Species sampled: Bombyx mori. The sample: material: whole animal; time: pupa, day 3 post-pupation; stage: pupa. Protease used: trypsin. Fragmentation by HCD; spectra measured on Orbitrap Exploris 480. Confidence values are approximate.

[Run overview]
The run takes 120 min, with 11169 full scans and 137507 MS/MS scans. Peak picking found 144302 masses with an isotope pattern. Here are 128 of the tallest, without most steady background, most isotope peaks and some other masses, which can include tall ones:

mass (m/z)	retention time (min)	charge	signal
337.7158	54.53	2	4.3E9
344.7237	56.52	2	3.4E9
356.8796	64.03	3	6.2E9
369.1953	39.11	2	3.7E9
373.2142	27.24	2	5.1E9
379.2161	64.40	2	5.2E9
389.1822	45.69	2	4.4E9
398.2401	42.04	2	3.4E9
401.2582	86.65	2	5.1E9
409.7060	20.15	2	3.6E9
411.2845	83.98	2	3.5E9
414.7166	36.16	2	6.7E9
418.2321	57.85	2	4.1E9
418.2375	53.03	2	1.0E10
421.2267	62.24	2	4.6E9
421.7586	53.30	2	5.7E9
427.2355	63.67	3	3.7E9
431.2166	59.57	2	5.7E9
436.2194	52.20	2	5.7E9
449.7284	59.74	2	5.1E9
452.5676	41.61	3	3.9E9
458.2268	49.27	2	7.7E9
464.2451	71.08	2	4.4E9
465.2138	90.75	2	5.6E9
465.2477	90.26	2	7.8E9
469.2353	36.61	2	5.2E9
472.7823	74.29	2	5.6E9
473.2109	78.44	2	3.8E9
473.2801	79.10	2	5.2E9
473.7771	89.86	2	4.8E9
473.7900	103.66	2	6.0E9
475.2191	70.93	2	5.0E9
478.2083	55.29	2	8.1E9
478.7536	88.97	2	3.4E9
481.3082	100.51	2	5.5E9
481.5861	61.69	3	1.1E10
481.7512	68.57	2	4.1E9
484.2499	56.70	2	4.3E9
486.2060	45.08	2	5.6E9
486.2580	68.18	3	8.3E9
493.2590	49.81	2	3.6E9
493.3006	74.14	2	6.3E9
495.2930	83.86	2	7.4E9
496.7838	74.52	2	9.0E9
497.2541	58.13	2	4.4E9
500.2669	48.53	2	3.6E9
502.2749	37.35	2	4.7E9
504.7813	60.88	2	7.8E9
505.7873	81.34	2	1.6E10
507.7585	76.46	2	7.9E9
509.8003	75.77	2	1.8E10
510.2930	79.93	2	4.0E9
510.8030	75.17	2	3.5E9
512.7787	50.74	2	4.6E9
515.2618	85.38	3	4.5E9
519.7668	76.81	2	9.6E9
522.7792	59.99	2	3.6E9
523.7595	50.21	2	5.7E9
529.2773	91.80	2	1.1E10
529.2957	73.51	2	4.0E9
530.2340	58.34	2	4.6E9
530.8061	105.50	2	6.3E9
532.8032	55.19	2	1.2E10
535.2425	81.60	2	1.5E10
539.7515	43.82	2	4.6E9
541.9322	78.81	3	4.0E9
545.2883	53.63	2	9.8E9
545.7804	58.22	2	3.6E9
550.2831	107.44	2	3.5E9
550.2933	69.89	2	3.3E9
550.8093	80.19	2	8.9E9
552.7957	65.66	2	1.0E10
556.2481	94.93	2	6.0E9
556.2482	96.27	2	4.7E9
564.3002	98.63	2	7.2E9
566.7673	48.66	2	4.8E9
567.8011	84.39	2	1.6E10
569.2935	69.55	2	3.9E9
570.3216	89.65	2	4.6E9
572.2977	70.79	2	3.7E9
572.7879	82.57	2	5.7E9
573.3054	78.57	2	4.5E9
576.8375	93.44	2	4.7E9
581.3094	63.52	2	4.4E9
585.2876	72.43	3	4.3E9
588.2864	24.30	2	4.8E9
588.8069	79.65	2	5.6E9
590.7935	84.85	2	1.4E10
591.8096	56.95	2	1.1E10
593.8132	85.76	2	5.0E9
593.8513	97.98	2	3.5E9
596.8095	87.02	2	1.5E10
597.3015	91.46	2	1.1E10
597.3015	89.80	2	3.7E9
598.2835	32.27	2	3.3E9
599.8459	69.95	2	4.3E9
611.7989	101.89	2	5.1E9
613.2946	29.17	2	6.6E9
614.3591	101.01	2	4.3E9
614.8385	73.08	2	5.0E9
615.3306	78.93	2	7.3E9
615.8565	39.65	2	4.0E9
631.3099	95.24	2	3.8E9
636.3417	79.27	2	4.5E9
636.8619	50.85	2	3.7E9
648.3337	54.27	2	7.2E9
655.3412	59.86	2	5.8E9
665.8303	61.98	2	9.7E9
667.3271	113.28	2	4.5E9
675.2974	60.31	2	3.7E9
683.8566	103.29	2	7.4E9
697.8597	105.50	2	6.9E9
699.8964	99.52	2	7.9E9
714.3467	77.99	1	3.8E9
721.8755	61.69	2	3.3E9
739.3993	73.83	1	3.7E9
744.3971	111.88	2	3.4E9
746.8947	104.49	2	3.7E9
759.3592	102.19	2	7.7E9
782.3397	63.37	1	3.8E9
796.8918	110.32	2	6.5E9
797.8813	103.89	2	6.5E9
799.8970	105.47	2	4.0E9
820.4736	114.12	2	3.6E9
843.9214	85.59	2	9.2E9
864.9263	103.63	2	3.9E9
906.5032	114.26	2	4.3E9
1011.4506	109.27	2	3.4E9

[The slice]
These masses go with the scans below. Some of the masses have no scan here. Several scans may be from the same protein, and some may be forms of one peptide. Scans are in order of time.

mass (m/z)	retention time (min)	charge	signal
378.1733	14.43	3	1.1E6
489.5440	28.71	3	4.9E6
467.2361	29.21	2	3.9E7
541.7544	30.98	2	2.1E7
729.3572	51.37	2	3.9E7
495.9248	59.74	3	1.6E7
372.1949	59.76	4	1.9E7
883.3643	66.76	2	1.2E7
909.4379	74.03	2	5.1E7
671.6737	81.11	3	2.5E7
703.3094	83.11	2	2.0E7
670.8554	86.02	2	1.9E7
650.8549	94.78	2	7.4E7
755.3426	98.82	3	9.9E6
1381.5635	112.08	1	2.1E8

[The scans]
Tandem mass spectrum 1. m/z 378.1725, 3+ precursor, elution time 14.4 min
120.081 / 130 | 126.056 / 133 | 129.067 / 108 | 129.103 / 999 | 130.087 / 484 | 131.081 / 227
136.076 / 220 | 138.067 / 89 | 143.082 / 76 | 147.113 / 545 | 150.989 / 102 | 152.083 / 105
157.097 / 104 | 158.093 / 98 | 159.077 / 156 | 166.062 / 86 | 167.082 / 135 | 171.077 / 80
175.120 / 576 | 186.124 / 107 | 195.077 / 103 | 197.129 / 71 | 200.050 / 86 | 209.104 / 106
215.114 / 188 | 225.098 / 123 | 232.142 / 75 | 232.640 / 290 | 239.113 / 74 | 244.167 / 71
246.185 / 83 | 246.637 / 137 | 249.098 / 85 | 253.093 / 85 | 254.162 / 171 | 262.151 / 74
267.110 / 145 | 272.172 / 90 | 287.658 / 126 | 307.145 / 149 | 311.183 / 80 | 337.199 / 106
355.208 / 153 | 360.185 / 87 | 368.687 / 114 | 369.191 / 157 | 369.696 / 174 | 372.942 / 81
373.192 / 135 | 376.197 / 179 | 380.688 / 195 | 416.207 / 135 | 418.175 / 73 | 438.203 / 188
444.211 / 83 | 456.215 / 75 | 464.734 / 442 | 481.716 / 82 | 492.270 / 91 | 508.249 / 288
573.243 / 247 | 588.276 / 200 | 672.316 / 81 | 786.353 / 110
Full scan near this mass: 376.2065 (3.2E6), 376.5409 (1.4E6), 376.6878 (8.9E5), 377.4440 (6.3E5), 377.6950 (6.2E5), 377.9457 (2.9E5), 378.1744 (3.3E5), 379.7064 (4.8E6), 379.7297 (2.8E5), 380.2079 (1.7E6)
Putative peptide: ASSTNVHEC[Carbamidomethyl]K (confidence 98%)
From: Laminin subunit gamma-1 (A0A8R2ALQ3)
Marked peaks: 147.113 -> y1; 307.145 -> y2; 573.243 -> y4; 672.316 -> y5; 786.353 -> y6; 444.211 -> y7(2+); 159.077 -> b2; 129.103 -> y1-18; 130.087 -> y1-17; 418.175 -> y3-18; 131.081 -> a2
Further peaks fit a co-eluting peptide: RPTHSPSRPDNSR (4+), giving 175.120 -> y1; 254.162 -> b2; 262.151 -> y2; 355.208 -> b3; 376.197 -> y3; 492.270 -> b4; 588.276 -> y5

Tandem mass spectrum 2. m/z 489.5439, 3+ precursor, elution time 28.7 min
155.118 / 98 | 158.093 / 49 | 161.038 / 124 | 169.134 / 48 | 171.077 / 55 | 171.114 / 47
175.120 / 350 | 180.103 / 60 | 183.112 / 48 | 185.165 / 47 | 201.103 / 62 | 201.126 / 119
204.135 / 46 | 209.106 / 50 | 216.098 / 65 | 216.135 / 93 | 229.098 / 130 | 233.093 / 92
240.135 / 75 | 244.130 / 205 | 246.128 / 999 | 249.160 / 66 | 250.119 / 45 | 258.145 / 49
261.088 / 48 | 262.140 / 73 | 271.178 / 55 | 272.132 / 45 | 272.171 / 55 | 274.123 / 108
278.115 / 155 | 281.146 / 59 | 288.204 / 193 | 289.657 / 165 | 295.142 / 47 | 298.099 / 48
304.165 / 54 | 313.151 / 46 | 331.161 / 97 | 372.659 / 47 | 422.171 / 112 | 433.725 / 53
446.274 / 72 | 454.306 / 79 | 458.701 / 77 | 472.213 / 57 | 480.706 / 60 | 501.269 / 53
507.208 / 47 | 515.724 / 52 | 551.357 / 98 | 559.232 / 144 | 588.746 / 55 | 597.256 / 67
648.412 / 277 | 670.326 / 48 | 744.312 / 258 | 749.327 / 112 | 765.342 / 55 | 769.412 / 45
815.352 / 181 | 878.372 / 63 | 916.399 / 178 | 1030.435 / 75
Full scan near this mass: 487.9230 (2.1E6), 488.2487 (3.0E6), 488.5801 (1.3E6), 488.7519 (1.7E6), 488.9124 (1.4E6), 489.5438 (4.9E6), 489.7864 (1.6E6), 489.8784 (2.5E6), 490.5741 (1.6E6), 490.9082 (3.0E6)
Putative peptide: C[Carbamidomethyl]IYNTAGQHC[Carbamidomethyl]DK (confidence 99%)
From: Laminin subunit gamma-1 (A0A8R2ALQ3)
Marked peaks: 262.140 -> y2; 422.171 -> y3; 559.232 -> y4; 744.312 -> y6; 372.659 -> y6(2+); 815.352 -> y7; 916.399 -> y8; 458.701 -> y8(2+); 1030.435 -> y9; 515.724 -> y9(2+); 597.256 -> y10(2+); 274.123 -> b2; 244.130 -> y2-18; 507.208 -> y9-17(2+); 588.746 -> y10-17(2+); 246.128 -> a2; 216.098 -> int NT; 250.119 -> int YN-28; 278.115 -> int YN; 298.099 -> int HC[Carbamidomethyl]

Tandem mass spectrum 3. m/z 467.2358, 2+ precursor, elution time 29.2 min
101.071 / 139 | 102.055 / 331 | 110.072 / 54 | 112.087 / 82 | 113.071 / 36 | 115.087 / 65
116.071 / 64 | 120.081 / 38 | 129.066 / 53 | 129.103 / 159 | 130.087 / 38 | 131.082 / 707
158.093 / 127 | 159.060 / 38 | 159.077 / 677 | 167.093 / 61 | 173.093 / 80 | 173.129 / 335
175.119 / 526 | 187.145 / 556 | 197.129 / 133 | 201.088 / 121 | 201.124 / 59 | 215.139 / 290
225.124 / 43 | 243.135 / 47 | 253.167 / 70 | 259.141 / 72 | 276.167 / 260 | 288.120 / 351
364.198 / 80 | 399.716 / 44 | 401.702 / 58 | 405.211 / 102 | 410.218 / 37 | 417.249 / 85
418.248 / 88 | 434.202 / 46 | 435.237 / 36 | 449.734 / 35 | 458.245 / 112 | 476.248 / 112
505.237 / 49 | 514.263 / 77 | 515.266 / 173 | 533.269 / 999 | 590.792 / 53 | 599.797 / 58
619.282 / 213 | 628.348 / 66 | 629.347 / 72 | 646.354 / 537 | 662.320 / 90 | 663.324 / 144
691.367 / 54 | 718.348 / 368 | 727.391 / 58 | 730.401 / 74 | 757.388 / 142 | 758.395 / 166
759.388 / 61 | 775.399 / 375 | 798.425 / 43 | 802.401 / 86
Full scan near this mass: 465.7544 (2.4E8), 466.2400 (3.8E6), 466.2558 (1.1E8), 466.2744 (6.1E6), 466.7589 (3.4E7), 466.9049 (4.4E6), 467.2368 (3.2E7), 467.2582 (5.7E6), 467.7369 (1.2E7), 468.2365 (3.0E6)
Putative peptide: SAELGAETR (confidence 99%)
From: Laminin subunit gamma-1 (A0A8R2ALQ3)
Marked peaks: 175.119 -> y1; 276.167 -> y2; 405.211 -> y3; 476.248 -> y4; 533.269 -> y5; 646.354 -> y6; 775.399 -> y7; 159.077 -> b2; 288.120 -> b3; 158.093 -> y1-17; 259.141 -> y2-17; 628.348 -> y6-18; 757.388 -> y7-18; 131.082 -> a2; 101.071 -> int GA-28; 129.066 -> int GA; 173.093 -> int AE-28; 201.088 -> int AE; 215.139 -> int EL-28; 225.124 -> int EL-18; 243.135 -> int EL; 102.055 -> Imm-E; 112.087 -> Imm-R-17

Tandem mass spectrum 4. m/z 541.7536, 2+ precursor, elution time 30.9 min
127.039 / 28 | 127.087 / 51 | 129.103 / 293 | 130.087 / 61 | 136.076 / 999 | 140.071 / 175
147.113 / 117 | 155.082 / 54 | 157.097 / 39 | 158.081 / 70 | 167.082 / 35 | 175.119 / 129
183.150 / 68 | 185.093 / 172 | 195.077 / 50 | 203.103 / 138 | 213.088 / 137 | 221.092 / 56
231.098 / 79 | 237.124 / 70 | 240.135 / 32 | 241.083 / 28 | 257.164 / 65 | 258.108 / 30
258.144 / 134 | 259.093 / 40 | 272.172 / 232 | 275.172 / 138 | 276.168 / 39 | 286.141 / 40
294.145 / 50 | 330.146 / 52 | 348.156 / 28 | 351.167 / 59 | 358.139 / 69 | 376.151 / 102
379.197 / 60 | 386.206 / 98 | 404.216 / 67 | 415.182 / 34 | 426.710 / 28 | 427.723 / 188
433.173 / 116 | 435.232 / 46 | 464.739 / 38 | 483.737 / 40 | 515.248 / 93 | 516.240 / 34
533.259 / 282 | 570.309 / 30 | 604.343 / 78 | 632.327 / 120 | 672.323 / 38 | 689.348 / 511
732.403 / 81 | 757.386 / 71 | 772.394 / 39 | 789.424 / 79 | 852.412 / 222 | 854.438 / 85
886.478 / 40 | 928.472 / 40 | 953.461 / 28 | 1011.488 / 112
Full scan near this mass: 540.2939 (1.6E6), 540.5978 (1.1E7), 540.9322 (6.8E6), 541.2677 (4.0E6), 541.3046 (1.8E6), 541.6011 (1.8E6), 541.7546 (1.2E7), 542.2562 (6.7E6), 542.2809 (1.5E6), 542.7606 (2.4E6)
Putative peptide: ETYGVEEQK (confidence 99%)
From: Laminin subunit gamma-1 (A0A8R2ALQ3)
Marked peaks: 147.113 -> y1; 275.172 -> y2; 404.216 -> y3; 533.259 -> y4; 632.327 -> y5; 689.348 -> y6; 852.412 -> y7; 426.710 -> y7(2+); 953.461 -> y8; 231.098 -> b2; 129.103 -> y1-18; 130.087 -> y1-17; 257.164 -> y2-18; 258.144 -> y2-17; 386.206 -> y3-18; 515.248 -> y4-18; 672.323 -> y6-17; 213.088 -> b2-18; 376.151 -> b3-18; 433.173 -> b4-18; 203.103 -> a2; 157.097 -> int GV; 221.092 -> int YG; 241.083 -> int EE-18; 258.108 -> int EQ; 259.093 -> int EE; 286.141 -> int GVE; 415.182 -> int GVEE; 136.076 -> Imm-Y

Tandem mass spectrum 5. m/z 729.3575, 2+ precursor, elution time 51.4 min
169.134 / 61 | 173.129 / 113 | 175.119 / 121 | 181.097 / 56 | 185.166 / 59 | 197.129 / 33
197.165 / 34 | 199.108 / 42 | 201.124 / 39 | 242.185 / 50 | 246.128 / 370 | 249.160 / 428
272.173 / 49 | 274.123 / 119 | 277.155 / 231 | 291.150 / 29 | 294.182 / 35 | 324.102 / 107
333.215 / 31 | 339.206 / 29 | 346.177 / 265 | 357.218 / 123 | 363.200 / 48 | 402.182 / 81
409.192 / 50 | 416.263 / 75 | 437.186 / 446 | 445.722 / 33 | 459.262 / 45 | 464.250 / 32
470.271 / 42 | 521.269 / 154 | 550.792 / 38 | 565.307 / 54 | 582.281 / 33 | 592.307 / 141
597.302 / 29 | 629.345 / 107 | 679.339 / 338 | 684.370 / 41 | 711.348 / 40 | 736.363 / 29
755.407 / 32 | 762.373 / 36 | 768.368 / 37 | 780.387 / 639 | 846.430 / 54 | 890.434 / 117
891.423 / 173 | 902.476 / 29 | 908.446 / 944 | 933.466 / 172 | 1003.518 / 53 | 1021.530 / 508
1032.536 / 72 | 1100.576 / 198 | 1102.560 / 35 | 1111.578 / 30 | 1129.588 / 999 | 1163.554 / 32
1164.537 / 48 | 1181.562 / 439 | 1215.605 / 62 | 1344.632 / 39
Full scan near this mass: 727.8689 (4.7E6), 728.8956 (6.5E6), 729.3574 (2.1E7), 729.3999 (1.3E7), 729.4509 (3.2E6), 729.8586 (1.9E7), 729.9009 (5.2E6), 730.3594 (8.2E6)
Putative peptide: LYC[Carbamidomethyl]IQTSAGTSTR (confidence 99%)
From: Laminin subunit gamma-1 (A0A8R2ALQ3)
Marked peaks: 175.119 -> y1; 363.200 -> y3; 464.250 -> y4; 521.269 -> y5; 592.307 -> y6; 679.339 -> y7; 780.387 -> y8; 908.446 -> y9; 1021.530 -> y10; 1181.562 -> y11; 1344.632 -> y12; 277.155 -> b2; 437.186 -> b3; 346.177 -> y3-17; 762.373 -> y8-18; 890.434 -> y9-18; 891.423 -> y9-17; 445.722 -> y9-18(2+); 1003.518 -> y10-18; 1163.554 -> y11-18; 582.281 -> y11-18(2+); 1164.537 -> b11-18; 249.160 -> a2; 409.192 -> a3; 246.128 -> int C[Carbamidomethyl]I-28; 274.123 -> int C[Carbamidomethyl]I; 324.102 -> int YC[Carbamidomethyl]; 402.182 -> int C[Carbamidomethyl]IQ

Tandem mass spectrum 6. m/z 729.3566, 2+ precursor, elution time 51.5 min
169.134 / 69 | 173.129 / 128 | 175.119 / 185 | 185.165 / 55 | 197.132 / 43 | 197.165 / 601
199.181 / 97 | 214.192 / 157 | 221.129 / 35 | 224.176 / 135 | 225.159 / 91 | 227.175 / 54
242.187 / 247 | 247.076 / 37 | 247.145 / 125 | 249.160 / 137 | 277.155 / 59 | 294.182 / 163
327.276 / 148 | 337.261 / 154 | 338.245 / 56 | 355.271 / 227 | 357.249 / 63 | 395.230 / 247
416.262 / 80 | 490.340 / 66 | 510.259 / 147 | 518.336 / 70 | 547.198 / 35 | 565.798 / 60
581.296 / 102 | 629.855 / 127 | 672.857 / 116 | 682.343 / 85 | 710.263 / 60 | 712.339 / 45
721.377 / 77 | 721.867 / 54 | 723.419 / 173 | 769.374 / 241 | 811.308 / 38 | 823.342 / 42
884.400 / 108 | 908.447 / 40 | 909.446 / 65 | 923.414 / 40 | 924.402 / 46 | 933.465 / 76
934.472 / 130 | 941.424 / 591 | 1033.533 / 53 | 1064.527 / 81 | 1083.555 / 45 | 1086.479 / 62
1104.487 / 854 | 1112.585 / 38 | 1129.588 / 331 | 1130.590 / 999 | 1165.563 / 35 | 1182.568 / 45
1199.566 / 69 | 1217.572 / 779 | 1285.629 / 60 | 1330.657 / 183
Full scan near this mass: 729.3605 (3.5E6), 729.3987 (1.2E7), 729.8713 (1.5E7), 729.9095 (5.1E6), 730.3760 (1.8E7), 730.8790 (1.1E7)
The same precursor as scan 5 and at about the same time. Shared peaks include that scan's b2, y1 and y9.
Putative peptide: LYC[Carbamidomethyl]IQTSAGTSTR (confidence 90%)
From: Laminin subunit gamma-1 (A0A8R2ALQ3)
Marked peaks: 175.119 -> y1; 908.447 -> y9; 277.155 -> b2; 1182.568 -> b11; 249.160 -> a2

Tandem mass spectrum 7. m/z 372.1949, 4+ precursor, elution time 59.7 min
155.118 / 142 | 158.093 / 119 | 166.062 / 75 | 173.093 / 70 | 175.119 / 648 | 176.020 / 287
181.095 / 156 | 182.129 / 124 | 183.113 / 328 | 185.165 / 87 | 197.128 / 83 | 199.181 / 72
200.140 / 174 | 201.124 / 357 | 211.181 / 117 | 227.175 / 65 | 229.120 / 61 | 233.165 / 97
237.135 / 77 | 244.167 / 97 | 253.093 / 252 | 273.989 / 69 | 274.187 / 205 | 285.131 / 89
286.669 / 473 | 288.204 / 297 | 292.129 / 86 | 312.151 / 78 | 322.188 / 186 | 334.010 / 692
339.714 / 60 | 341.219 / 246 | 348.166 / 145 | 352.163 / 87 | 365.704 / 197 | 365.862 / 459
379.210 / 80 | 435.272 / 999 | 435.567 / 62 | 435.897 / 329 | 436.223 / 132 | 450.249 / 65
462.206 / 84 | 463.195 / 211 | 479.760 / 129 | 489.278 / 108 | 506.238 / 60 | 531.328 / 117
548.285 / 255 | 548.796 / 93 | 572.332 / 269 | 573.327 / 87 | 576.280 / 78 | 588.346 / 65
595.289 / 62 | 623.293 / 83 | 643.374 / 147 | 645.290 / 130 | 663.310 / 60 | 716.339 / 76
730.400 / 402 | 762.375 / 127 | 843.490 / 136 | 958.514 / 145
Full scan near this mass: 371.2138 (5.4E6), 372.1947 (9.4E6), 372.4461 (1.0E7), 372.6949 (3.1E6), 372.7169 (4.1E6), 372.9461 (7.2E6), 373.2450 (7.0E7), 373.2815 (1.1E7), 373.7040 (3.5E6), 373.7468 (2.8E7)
Putative peptide: YQVHDISAHFIR (confidence 99%)
From: Laminin subunit gamma-1 (A0A8R2ALQ3)
Marked peaks: 175.119 -> y1; 288.204 -> y2; 435.272 -> y3; 572.332 -> y4; 286.669 -> y4(2+); 643.374 -> y5; 322.188 -> y5(2+); 730.400 -> y6; 365.704 -> y6(2+); 843.490 -> y7; 958.514 -> y8; 479.760 -> y8(2+); 548.285 -> y9(2+); 365.862 -> y9(3+); 292.129 -> b2; 158.093 -> y1-17; 183.113 -> int IS-18; 201.124 -> int IS; 229.120 -> int DI; 237.135 -> int VH; 253.093 -> int HD; 352.163 -> int VHD

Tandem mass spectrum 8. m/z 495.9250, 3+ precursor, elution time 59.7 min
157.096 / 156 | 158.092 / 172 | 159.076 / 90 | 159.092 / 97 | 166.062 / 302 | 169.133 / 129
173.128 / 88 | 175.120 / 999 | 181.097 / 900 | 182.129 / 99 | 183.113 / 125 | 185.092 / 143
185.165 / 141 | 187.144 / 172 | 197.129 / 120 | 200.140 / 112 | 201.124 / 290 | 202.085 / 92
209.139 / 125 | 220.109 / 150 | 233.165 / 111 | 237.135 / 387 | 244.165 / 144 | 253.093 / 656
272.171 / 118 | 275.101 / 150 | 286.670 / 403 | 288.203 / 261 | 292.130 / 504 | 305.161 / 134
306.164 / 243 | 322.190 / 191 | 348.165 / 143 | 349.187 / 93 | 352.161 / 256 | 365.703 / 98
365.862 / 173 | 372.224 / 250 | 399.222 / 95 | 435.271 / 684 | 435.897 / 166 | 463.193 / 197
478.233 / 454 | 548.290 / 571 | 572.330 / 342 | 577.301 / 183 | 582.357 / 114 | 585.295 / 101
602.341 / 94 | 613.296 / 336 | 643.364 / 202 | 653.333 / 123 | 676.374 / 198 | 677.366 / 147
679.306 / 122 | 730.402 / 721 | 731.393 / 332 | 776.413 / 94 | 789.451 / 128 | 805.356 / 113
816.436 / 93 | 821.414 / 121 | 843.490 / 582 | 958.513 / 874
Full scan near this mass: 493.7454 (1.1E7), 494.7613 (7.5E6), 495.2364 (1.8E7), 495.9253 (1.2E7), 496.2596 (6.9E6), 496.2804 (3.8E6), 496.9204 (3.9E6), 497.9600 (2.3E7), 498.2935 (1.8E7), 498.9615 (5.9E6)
The same neutral mass as scan 7, at another charge and at about the same time. The peaks in common include scan 7's y5, y5(2+), y6, y6(2+), y7, y8, y9(2+) and y9(3+).
Putative peptide: YQVHDISAHFIR (confidence 99%)
From: Laminin subunit gamma-1 (A0A8R2ALQ3)
Marked peaks: 175.120 -> y1; 288.203 -> y2; 435.271 -> y3; 572.330 -> y4; 286.670 -> y4(2+); 643.364 -> y5; 322.190 -> y5(2+); 730.402 -> y6; 365.703 -> y6(2+); 843.490 -> y7; 958.513 -> y8; 548.290 -> y9(2+); 365.862 -> y9(3+); 292.130 -> b2; 158.092 -> y1-17; 653.333 -> y11-17(2+); 275.101 -> b2-17; 159.076 -> int SA; 173.128 -> int IS-28; 183.113 -> int IS-18; 201.124 -> int IS; 209.139 -> int VH-28; 237.135 -> int VH; 253.093 -> int HD; 352.161 -> int VHD

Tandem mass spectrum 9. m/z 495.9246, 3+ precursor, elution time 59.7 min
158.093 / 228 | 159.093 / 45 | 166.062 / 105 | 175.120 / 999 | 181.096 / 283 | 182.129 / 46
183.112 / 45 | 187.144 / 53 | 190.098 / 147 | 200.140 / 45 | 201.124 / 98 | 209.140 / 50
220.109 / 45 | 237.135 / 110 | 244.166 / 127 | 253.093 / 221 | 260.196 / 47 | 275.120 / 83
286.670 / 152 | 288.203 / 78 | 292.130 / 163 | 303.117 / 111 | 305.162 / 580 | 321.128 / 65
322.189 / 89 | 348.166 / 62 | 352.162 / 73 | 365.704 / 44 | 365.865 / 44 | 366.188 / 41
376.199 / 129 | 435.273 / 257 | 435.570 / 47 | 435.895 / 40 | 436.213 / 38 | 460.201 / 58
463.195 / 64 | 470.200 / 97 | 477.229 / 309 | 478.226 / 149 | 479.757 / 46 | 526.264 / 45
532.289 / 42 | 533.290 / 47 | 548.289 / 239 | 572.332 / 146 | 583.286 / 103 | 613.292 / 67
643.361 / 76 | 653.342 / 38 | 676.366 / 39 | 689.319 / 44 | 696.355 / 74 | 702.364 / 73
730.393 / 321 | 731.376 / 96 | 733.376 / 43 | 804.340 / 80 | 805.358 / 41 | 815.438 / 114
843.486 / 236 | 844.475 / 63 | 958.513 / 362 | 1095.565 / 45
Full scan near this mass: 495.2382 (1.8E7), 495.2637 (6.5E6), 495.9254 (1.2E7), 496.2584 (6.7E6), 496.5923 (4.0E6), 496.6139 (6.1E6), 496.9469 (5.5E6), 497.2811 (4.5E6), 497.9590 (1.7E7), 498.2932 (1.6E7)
Same precursor as scan 8 and at about the same time. Recurring here: that scan's y4(2+), y5, y5(2+), y6(2+), y7, y8, y9(2+) and y9(3+).
Putative peptide: YQVHDISAHFIR (confidence 99%)
From: Laminin subunit gamma-1 (A0A8R2ALQ3)
Marked peaks: 175.120 -> y1; 288.203 -> y2; 435.273 -> y3; 572.332 -> y4; 286.670 -> y4(2+); 643.361 -> y5; 322.189 -> y5(2+); 365.704 -> y6(2+); 843.486 -> y7; 958.513 -> y8; 479.757 -> y8(2+); 1095.565 -> y9; 548.289 -> y9(2+); 365.865 -> y9(3+); 292.130 -> b2; 158.093 -> y1-17; 653.342 -> y11-17(2+); 183.112 -> int IS-18; 201.124 -> int IS; 209.140 -> int VH-28; 237.135 -> int VH; 253.093 -> int HD; 352.162 -> int VHD

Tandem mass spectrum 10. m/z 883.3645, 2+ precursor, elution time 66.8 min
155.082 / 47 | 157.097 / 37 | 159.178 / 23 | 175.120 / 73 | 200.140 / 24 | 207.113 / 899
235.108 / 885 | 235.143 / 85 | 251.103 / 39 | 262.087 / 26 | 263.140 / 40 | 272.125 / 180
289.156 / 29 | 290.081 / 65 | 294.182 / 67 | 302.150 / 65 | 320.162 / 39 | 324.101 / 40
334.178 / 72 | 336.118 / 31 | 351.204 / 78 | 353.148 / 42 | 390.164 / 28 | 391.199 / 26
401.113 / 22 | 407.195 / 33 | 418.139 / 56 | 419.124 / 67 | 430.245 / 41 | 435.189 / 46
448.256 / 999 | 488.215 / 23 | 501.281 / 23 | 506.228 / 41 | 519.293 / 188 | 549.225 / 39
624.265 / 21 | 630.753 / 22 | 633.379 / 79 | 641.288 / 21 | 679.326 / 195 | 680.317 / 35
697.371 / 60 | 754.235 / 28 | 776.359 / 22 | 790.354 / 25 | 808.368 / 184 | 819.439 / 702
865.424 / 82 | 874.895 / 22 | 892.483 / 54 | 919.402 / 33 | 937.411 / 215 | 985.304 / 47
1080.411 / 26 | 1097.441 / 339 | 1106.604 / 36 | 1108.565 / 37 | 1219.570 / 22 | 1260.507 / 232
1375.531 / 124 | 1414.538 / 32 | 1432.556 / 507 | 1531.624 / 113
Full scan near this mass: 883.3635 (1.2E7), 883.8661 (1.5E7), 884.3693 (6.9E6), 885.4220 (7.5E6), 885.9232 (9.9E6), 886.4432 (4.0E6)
Putative peptide: AYVGDYC[Carbamidomethyl]EEC[Carbamidomethyl]APGFK (confidence 99%)
From: Laminin subunit gamma-1 (A0A8R2ALQ3)
Marked peaks: 294.182 -> y2; 351.204 -> y3; 448.256 -> y4; 519.293 -> y5; 679.326 -> y6; 808.368 -> y7; 937.411 -> y8; 1097.441 -> y9; 549.225 -> y9(2+); 1260.507 -> y10; 630.753 -> y10(2+); 1375.531 -> y11; 1432.556 -> y12; 1531.624 -> y13; 235.108 -> b2; 334.178 -> b3; 391.199 -> b4; 506.228 -> b5; 430.245 -> y4-18; 790.354 -> y7-18; 919.402 -> y8-18; 1080.411 -> y9-17; 1414.538 -> y12-18; 488.215 -> b5-18; 207.113 -> a2; 155.082 -> int PG; 157.097 -> int VG; 235.143 -> int YV-28; 262.087 -> int C[Carbamidomethyl]E-28; 263.140 -> int YV; 272.125 -> int VGD; 290.081 -> int C[Carbamidomethyl]E; 302.150 -> int PGF; 320.162 -> int YVG; 324.101 -> int YC[Carbamidomethyl]; 336.118 -> int GDY; 401.113 -> int C[Carbamidomethyl]EE-18; 419.124 -> int C[Carbamidomethyl]EE; 435.189 -> int YVGD

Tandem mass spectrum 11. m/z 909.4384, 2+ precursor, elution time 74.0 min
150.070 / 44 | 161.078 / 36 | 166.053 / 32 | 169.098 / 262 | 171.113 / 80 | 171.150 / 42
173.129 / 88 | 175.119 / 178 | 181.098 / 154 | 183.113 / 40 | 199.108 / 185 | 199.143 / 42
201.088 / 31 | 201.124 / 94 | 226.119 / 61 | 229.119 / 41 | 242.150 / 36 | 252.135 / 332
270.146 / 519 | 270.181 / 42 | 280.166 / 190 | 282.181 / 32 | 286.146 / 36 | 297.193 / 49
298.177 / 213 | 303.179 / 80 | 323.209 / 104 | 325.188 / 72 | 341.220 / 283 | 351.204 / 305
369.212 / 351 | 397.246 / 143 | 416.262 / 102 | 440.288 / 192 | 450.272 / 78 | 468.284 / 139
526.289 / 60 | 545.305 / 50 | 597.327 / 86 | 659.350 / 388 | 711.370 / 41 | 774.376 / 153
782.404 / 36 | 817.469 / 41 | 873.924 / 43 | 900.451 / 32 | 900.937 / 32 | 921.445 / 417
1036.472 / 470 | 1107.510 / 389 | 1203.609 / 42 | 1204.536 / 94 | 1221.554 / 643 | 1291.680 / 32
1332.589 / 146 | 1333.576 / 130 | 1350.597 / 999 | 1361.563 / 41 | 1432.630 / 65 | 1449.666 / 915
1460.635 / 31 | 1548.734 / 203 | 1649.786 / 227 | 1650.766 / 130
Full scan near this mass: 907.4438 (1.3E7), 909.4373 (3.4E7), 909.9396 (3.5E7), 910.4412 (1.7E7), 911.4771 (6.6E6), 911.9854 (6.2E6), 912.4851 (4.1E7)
Putative peptide: APTVVENADFDNELQR (confidence 99%)
From: Laminin subunit gamma-1 (A0A8R2ALQ3)
Marked peaks: 175.119 -> y1; 303.179 -> y2; 416.262 -> y3; 545.305 -> y4; 659.350 -> y5; 774.376 -> y6; 921.445 -> y7; 1036.472 -> y8; 1107.510 -> y9; 1221.554 -> y10; 1350.597 -> y11; 1449.666 -> y12; 1548.734 -> y13; 1649.786 -> y14; 873.924 -> y15(2+); 169.098 -> b2; 270.146 -> b3; 369.212 -> b4; 468.284 -> b5; 597.327 -> b6; 711.370 -> b7; 782.404 -> b8; 1204.536 -> y10-17; 1332.589 -> y11-18; 1333.576 -> y11-17; 1432.630 -> y12-17; 252.135 -> b3-18; 351.204 -> b4-18; 450.272 -> b5-18; 242.150 -> a3; 341.220 -> a4; 440.288 -> a5; 171.113 -> int PT-28; 171.150 -> int VV-28; 173.129 -> int TV-28; 181.098 -> int PT-18; 183.113 -> int TV-18; 199.108 -> int PT; 199.143 -> int VV; 201.124 -> int TV; 229.119 -> int VE; 280.166 -> int PTV-18; 298.177 -> int PTV; 397.246 -> int PTVV; 526.289 -> int PTVVE

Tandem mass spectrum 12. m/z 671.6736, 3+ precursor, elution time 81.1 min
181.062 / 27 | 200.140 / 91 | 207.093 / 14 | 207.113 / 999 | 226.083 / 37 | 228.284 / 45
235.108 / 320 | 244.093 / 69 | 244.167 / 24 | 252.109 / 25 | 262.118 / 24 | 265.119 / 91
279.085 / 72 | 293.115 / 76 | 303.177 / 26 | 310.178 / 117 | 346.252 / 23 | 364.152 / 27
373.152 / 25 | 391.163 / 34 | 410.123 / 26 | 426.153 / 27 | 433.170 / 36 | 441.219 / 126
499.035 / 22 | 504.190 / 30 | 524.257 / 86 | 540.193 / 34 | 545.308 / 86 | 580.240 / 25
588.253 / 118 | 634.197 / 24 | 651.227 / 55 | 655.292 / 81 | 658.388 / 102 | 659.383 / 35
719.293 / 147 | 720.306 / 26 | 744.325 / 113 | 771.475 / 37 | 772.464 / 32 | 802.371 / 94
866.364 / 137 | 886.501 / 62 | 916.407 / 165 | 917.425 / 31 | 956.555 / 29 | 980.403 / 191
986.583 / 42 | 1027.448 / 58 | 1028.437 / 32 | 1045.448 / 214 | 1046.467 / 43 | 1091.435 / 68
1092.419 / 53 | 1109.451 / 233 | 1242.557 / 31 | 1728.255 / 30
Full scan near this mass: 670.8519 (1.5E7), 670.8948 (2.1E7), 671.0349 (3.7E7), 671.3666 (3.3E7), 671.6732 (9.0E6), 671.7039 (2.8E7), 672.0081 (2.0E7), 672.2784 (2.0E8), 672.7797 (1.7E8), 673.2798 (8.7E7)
Putative peptide: LGEHSGYPSAQDIILEGAR (confidence 90%)
From: Laminin subunit gamma-1 (A0A8R2ALQ3)
Marked peaks: 303.177 -> y3; 545.308 -> y5; 658.388 -> y6; 771.475 -> y7; 886.501 -> y8; 744.325 -> b7; 1242.557 -> b12
Further peaks fit a co-eluting peptide: AYENFMM[Oxidation]MYK (2+), giving 235.108 -> b2; 310.178 -> y2; 364.152 -> b3; 441.219 -> y3; 588.253 -> y4; 719.293 -> y5; 866.364 -> y6; 980.403 -> y7; 1109.451 -> y8

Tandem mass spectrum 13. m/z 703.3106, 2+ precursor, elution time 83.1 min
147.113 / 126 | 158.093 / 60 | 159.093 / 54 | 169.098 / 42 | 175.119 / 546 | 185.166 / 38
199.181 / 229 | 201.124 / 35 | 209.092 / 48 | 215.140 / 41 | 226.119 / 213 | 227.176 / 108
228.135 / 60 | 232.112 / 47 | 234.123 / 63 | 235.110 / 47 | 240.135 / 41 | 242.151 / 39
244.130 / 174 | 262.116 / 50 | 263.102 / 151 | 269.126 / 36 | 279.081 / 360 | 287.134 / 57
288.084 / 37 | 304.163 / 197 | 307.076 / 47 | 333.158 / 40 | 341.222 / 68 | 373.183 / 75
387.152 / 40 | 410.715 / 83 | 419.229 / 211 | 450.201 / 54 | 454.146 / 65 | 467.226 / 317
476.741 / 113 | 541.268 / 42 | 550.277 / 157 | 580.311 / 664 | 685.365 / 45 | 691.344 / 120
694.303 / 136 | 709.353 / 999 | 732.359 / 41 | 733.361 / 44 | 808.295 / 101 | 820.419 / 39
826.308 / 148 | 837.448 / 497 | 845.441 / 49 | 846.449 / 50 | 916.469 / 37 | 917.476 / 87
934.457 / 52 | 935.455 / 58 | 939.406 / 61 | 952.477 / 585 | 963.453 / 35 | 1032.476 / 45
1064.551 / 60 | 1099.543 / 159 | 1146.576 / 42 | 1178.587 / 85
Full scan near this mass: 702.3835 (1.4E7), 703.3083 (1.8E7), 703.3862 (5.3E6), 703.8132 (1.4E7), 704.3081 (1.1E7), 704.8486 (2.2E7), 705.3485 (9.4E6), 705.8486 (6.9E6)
Putative peptide: C[Pyro-carbamidomethyl]YFDKELYER (confidence 75%)
From: Laminin subunit gamma-1 (A0A8R2ALQ3), if the peptide is right
Marked peaks: 175.119 -> y1; 304.163 -> y2; 467.226 -> y3; 580.311 -> y4; 709.353 -> y5; 837.448 -> y6; 419.229 -> y6(2+); 952.477 -> y7; 476.741 -> y7(2+); 1099.543 -> y8; 550.277 -> y8(2+); 307.076 -> b2; 454.146 -> b3; 826.308 -> b6; 158.093 -> y1-17; 287.134 -> y2-17; 450.201 -> y3-17; 691.344 -> y5-18; 820.419 -> y6-17; 410.715 -> y6-17(2+); 934.457 -> y7-18; 935.455 -> y7-17; 541.268 -> y8-18(2+); 808.295 -> b6-18; 279.081 -> a2; 694.303 -> p-18(2+); 235.110 -> int FD-28; 244.130 -> int DK; 263.102 -> int FD

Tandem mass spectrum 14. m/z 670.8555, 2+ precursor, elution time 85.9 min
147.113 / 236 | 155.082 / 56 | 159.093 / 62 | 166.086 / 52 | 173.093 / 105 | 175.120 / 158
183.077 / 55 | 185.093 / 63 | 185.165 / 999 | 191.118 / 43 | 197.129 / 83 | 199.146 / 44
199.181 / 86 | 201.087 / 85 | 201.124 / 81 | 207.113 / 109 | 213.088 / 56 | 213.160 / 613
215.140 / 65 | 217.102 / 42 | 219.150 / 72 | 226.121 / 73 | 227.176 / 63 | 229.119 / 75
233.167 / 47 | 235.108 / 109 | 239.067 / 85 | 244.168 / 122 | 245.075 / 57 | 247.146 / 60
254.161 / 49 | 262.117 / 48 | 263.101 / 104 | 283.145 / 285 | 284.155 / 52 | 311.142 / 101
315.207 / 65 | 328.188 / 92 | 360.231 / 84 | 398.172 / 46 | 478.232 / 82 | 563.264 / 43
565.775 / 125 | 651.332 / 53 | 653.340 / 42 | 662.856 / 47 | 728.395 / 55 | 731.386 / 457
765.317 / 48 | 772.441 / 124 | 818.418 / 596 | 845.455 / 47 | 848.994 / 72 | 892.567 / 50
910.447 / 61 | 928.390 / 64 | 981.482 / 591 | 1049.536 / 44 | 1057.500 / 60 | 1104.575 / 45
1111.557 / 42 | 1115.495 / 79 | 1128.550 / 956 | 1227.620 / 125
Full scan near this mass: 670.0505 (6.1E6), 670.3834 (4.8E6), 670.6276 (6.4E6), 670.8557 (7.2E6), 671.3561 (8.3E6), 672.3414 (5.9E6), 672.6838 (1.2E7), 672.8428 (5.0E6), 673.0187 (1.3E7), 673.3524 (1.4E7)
Putative peptide: IVFYSPRPQSF (confidence 99%)
From: Laminin subunit gamma-1 (A0A8R2ALQ3)
Marked peaks: 166.086 -> y1; 478.232 -> y4; 731.386 -> y6; 818.418 -> y7; 981.482 -> y8; 1128.550 -> y9; 1227.620 -> y10; 213.160 -> b2; 360.231 -> b3; 235.108 -> y2-18; 185.165 -> a2; 185.093 -> int SP; 219.150 -> int VF-28; 226.121 -> int PQ; 247.146 -> int VF; 254.161 -> int PR; 283.145 -> int FY-28; 311.142 -> int FY; 398.172 -> int FYS

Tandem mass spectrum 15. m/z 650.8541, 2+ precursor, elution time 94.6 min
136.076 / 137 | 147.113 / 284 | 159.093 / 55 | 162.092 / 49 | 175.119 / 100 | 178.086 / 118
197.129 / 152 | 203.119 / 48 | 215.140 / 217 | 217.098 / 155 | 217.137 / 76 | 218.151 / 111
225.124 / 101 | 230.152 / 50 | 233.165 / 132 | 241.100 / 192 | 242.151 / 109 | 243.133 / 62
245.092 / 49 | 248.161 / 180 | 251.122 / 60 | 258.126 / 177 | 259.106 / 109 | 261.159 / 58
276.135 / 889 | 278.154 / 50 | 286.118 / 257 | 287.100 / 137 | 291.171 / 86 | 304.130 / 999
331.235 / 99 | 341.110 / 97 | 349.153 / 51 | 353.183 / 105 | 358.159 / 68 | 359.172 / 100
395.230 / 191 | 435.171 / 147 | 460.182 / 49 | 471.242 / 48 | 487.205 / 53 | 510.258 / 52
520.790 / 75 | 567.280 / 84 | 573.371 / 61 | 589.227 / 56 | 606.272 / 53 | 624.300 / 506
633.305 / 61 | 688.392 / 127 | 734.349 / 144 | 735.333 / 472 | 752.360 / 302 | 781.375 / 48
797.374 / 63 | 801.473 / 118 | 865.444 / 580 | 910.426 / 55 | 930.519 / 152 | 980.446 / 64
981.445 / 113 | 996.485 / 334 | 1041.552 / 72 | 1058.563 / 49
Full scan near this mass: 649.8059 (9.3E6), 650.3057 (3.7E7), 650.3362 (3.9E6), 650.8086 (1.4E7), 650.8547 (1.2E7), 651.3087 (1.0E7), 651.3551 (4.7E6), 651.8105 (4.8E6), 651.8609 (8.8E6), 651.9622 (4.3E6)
Putative peptide: ELQELDEILAK (confidence 99%)
From: Laminin subunit gamma-1 (A0A8R2ALQ3)
Marked peaks: 147.113 -> y1; 218.151 -> y2; 331.235 -> y3; 688.392 -> y6; 801.473 -> y7; 930.519 -> y8; 1058.563 -> y9; 243.133 -> b2; 1041.552 -> y9-17; 520.790 -> y9-18(2+); 225.124 -> b2-18; 353.183 -> b3-18; 215.140 -> a2

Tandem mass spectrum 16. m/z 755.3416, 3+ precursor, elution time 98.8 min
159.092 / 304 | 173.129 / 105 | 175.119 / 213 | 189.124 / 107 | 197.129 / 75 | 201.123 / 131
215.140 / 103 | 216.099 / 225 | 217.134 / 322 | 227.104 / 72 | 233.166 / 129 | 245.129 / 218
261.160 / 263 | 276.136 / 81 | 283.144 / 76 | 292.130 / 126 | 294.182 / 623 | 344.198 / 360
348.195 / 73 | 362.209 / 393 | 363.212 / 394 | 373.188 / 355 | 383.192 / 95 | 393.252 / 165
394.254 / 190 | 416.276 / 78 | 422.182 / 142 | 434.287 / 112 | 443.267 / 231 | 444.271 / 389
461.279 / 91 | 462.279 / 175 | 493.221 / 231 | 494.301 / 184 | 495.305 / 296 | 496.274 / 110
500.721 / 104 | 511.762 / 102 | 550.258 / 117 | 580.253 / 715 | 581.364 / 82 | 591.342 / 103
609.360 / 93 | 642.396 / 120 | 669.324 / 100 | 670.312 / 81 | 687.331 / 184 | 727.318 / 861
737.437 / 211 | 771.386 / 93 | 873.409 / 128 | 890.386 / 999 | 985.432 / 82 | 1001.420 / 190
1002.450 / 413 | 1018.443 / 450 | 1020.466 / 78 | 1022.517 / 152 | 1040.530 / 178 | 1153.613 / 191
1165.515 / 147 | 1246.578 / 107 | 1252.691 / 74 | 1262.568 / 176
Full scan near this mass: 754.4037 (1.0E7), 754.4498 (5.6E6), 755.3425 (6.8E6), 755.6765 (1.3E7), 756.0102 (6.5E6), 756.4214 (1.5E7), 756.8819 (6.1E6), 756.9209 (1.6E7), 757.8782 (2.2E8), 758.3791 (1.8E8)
Putative peptide: TNEDKVWEPFQYFSASC[Carbamidomethyl]R (confidence 99%)
From: Laminin subunit gamma-1 (A0A8R2ALQ3)
Marked peaks: 175.119 -> y1; 422.182 -> y3; 493.221 -> y4; 580.253 -> y5; 727.318 -> y6; 890.386 -> y7; 1018.443 -> y8; 1165.515 -> y9; 1262.568 -> y10; 216.099 -> b2; 687.331 -> b6; 873.409 -> b7; 1002.450 -> b8; 550.258 -> b9(2+); 1246.578 -> b10; 1001.420 -> y8-17; 500.721 -> y8-18(2+); 669.324 -> b6-18; 670.312 -> b6-17; 985.432 -> b8-17; 217.134 -> int PF-28; 227.104 -> int EP; 245.129 -> int PF; 276.136 -> int FQ; 292.130 -> int QY; 373.188 -> int PFQ; 159.092 -> Imm-W

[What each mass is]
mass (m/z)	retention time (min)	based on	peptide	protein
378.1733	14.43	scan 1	ASSTNVHEC[Carbamidomethyl]K	Laminin subunit gamma-1 (A0A8R2ALQ3)
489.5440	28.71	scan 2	C[Carbamidomethyl]IYNTAGQHC[Carbamidomethyl]DK	Laminin subunit gamma-1 (A0A8R2ALQ3)
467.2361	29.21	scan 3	SAELGAETR	Laminin subunit gamma-1 (A0A8R2ALQ3)
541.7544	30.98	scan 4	ETYGVEEQK	Laminin subunit gamma-1 (A0A8R2ALQ3)
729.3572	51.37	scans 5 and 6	LYC[Carbamidomethyl]IQTSAGTSTR	Laminin subunit gamma-1 (A0A8R2ALQ3)
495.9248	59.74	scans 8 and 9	YQVHDISAHFIR	Laminin subunit gamma-1 (A0A8R2ALQ3)
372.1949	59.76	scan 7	YQVHDISAHFIR	Laminin subunit gamma-1 (A0A8R2ALQ3)
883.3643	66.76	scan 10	AYVGDYC[Carbamidomethyl]EEC[Carbamidomethyl]APGFK	Laminin subunit gamma-1 (A0A8R2ALQ3)
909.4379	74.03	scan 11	APTVVENADFDNELQR	Laminin subunit gamma-1 (A0A8R2ALQ3)
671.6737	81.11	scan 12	LGEHSGYPSAQDIILEGAR	Laminin subunit gamma-1 (A0A8R2ALQ3)
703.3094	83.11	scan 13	C[Pyro-carbamidomethyl]YFDKELYER (uncertain)	Laminin subunit gamma-1 (A0A8R2ALQ3), if the peptide is right
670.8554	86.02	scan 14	IVFYSPRPQSF	Laminin subunit gamma-1 (A0A8R2ALQ3)
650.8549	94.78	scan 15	ELQELDEILAK	Laminin subunit gamma-1 (A0A8R2ALQ3)
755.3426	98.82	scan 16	TNEDKVWEPFQYFSASC[Carbamidomethyl]R	Laminin subunit gamma-1 (A0A8R2ALQ3)
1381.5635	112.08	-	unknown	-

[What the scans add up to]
- Scans 1, 2, 3, 4, 5, 6, 7, 8, 9, 10, 11, 12, 14, 15 and 16: 12 peptides of Laminin subunit gamma-1 (A0A8R2ALQ3). These scans cover residues 71-83, 143-153, 159-194, 327-336, 508-519, 581-599, 696-710, 852-863, 1051-1061 and 1065-1080 of its 1635 residues. Scan 13 may belong here too.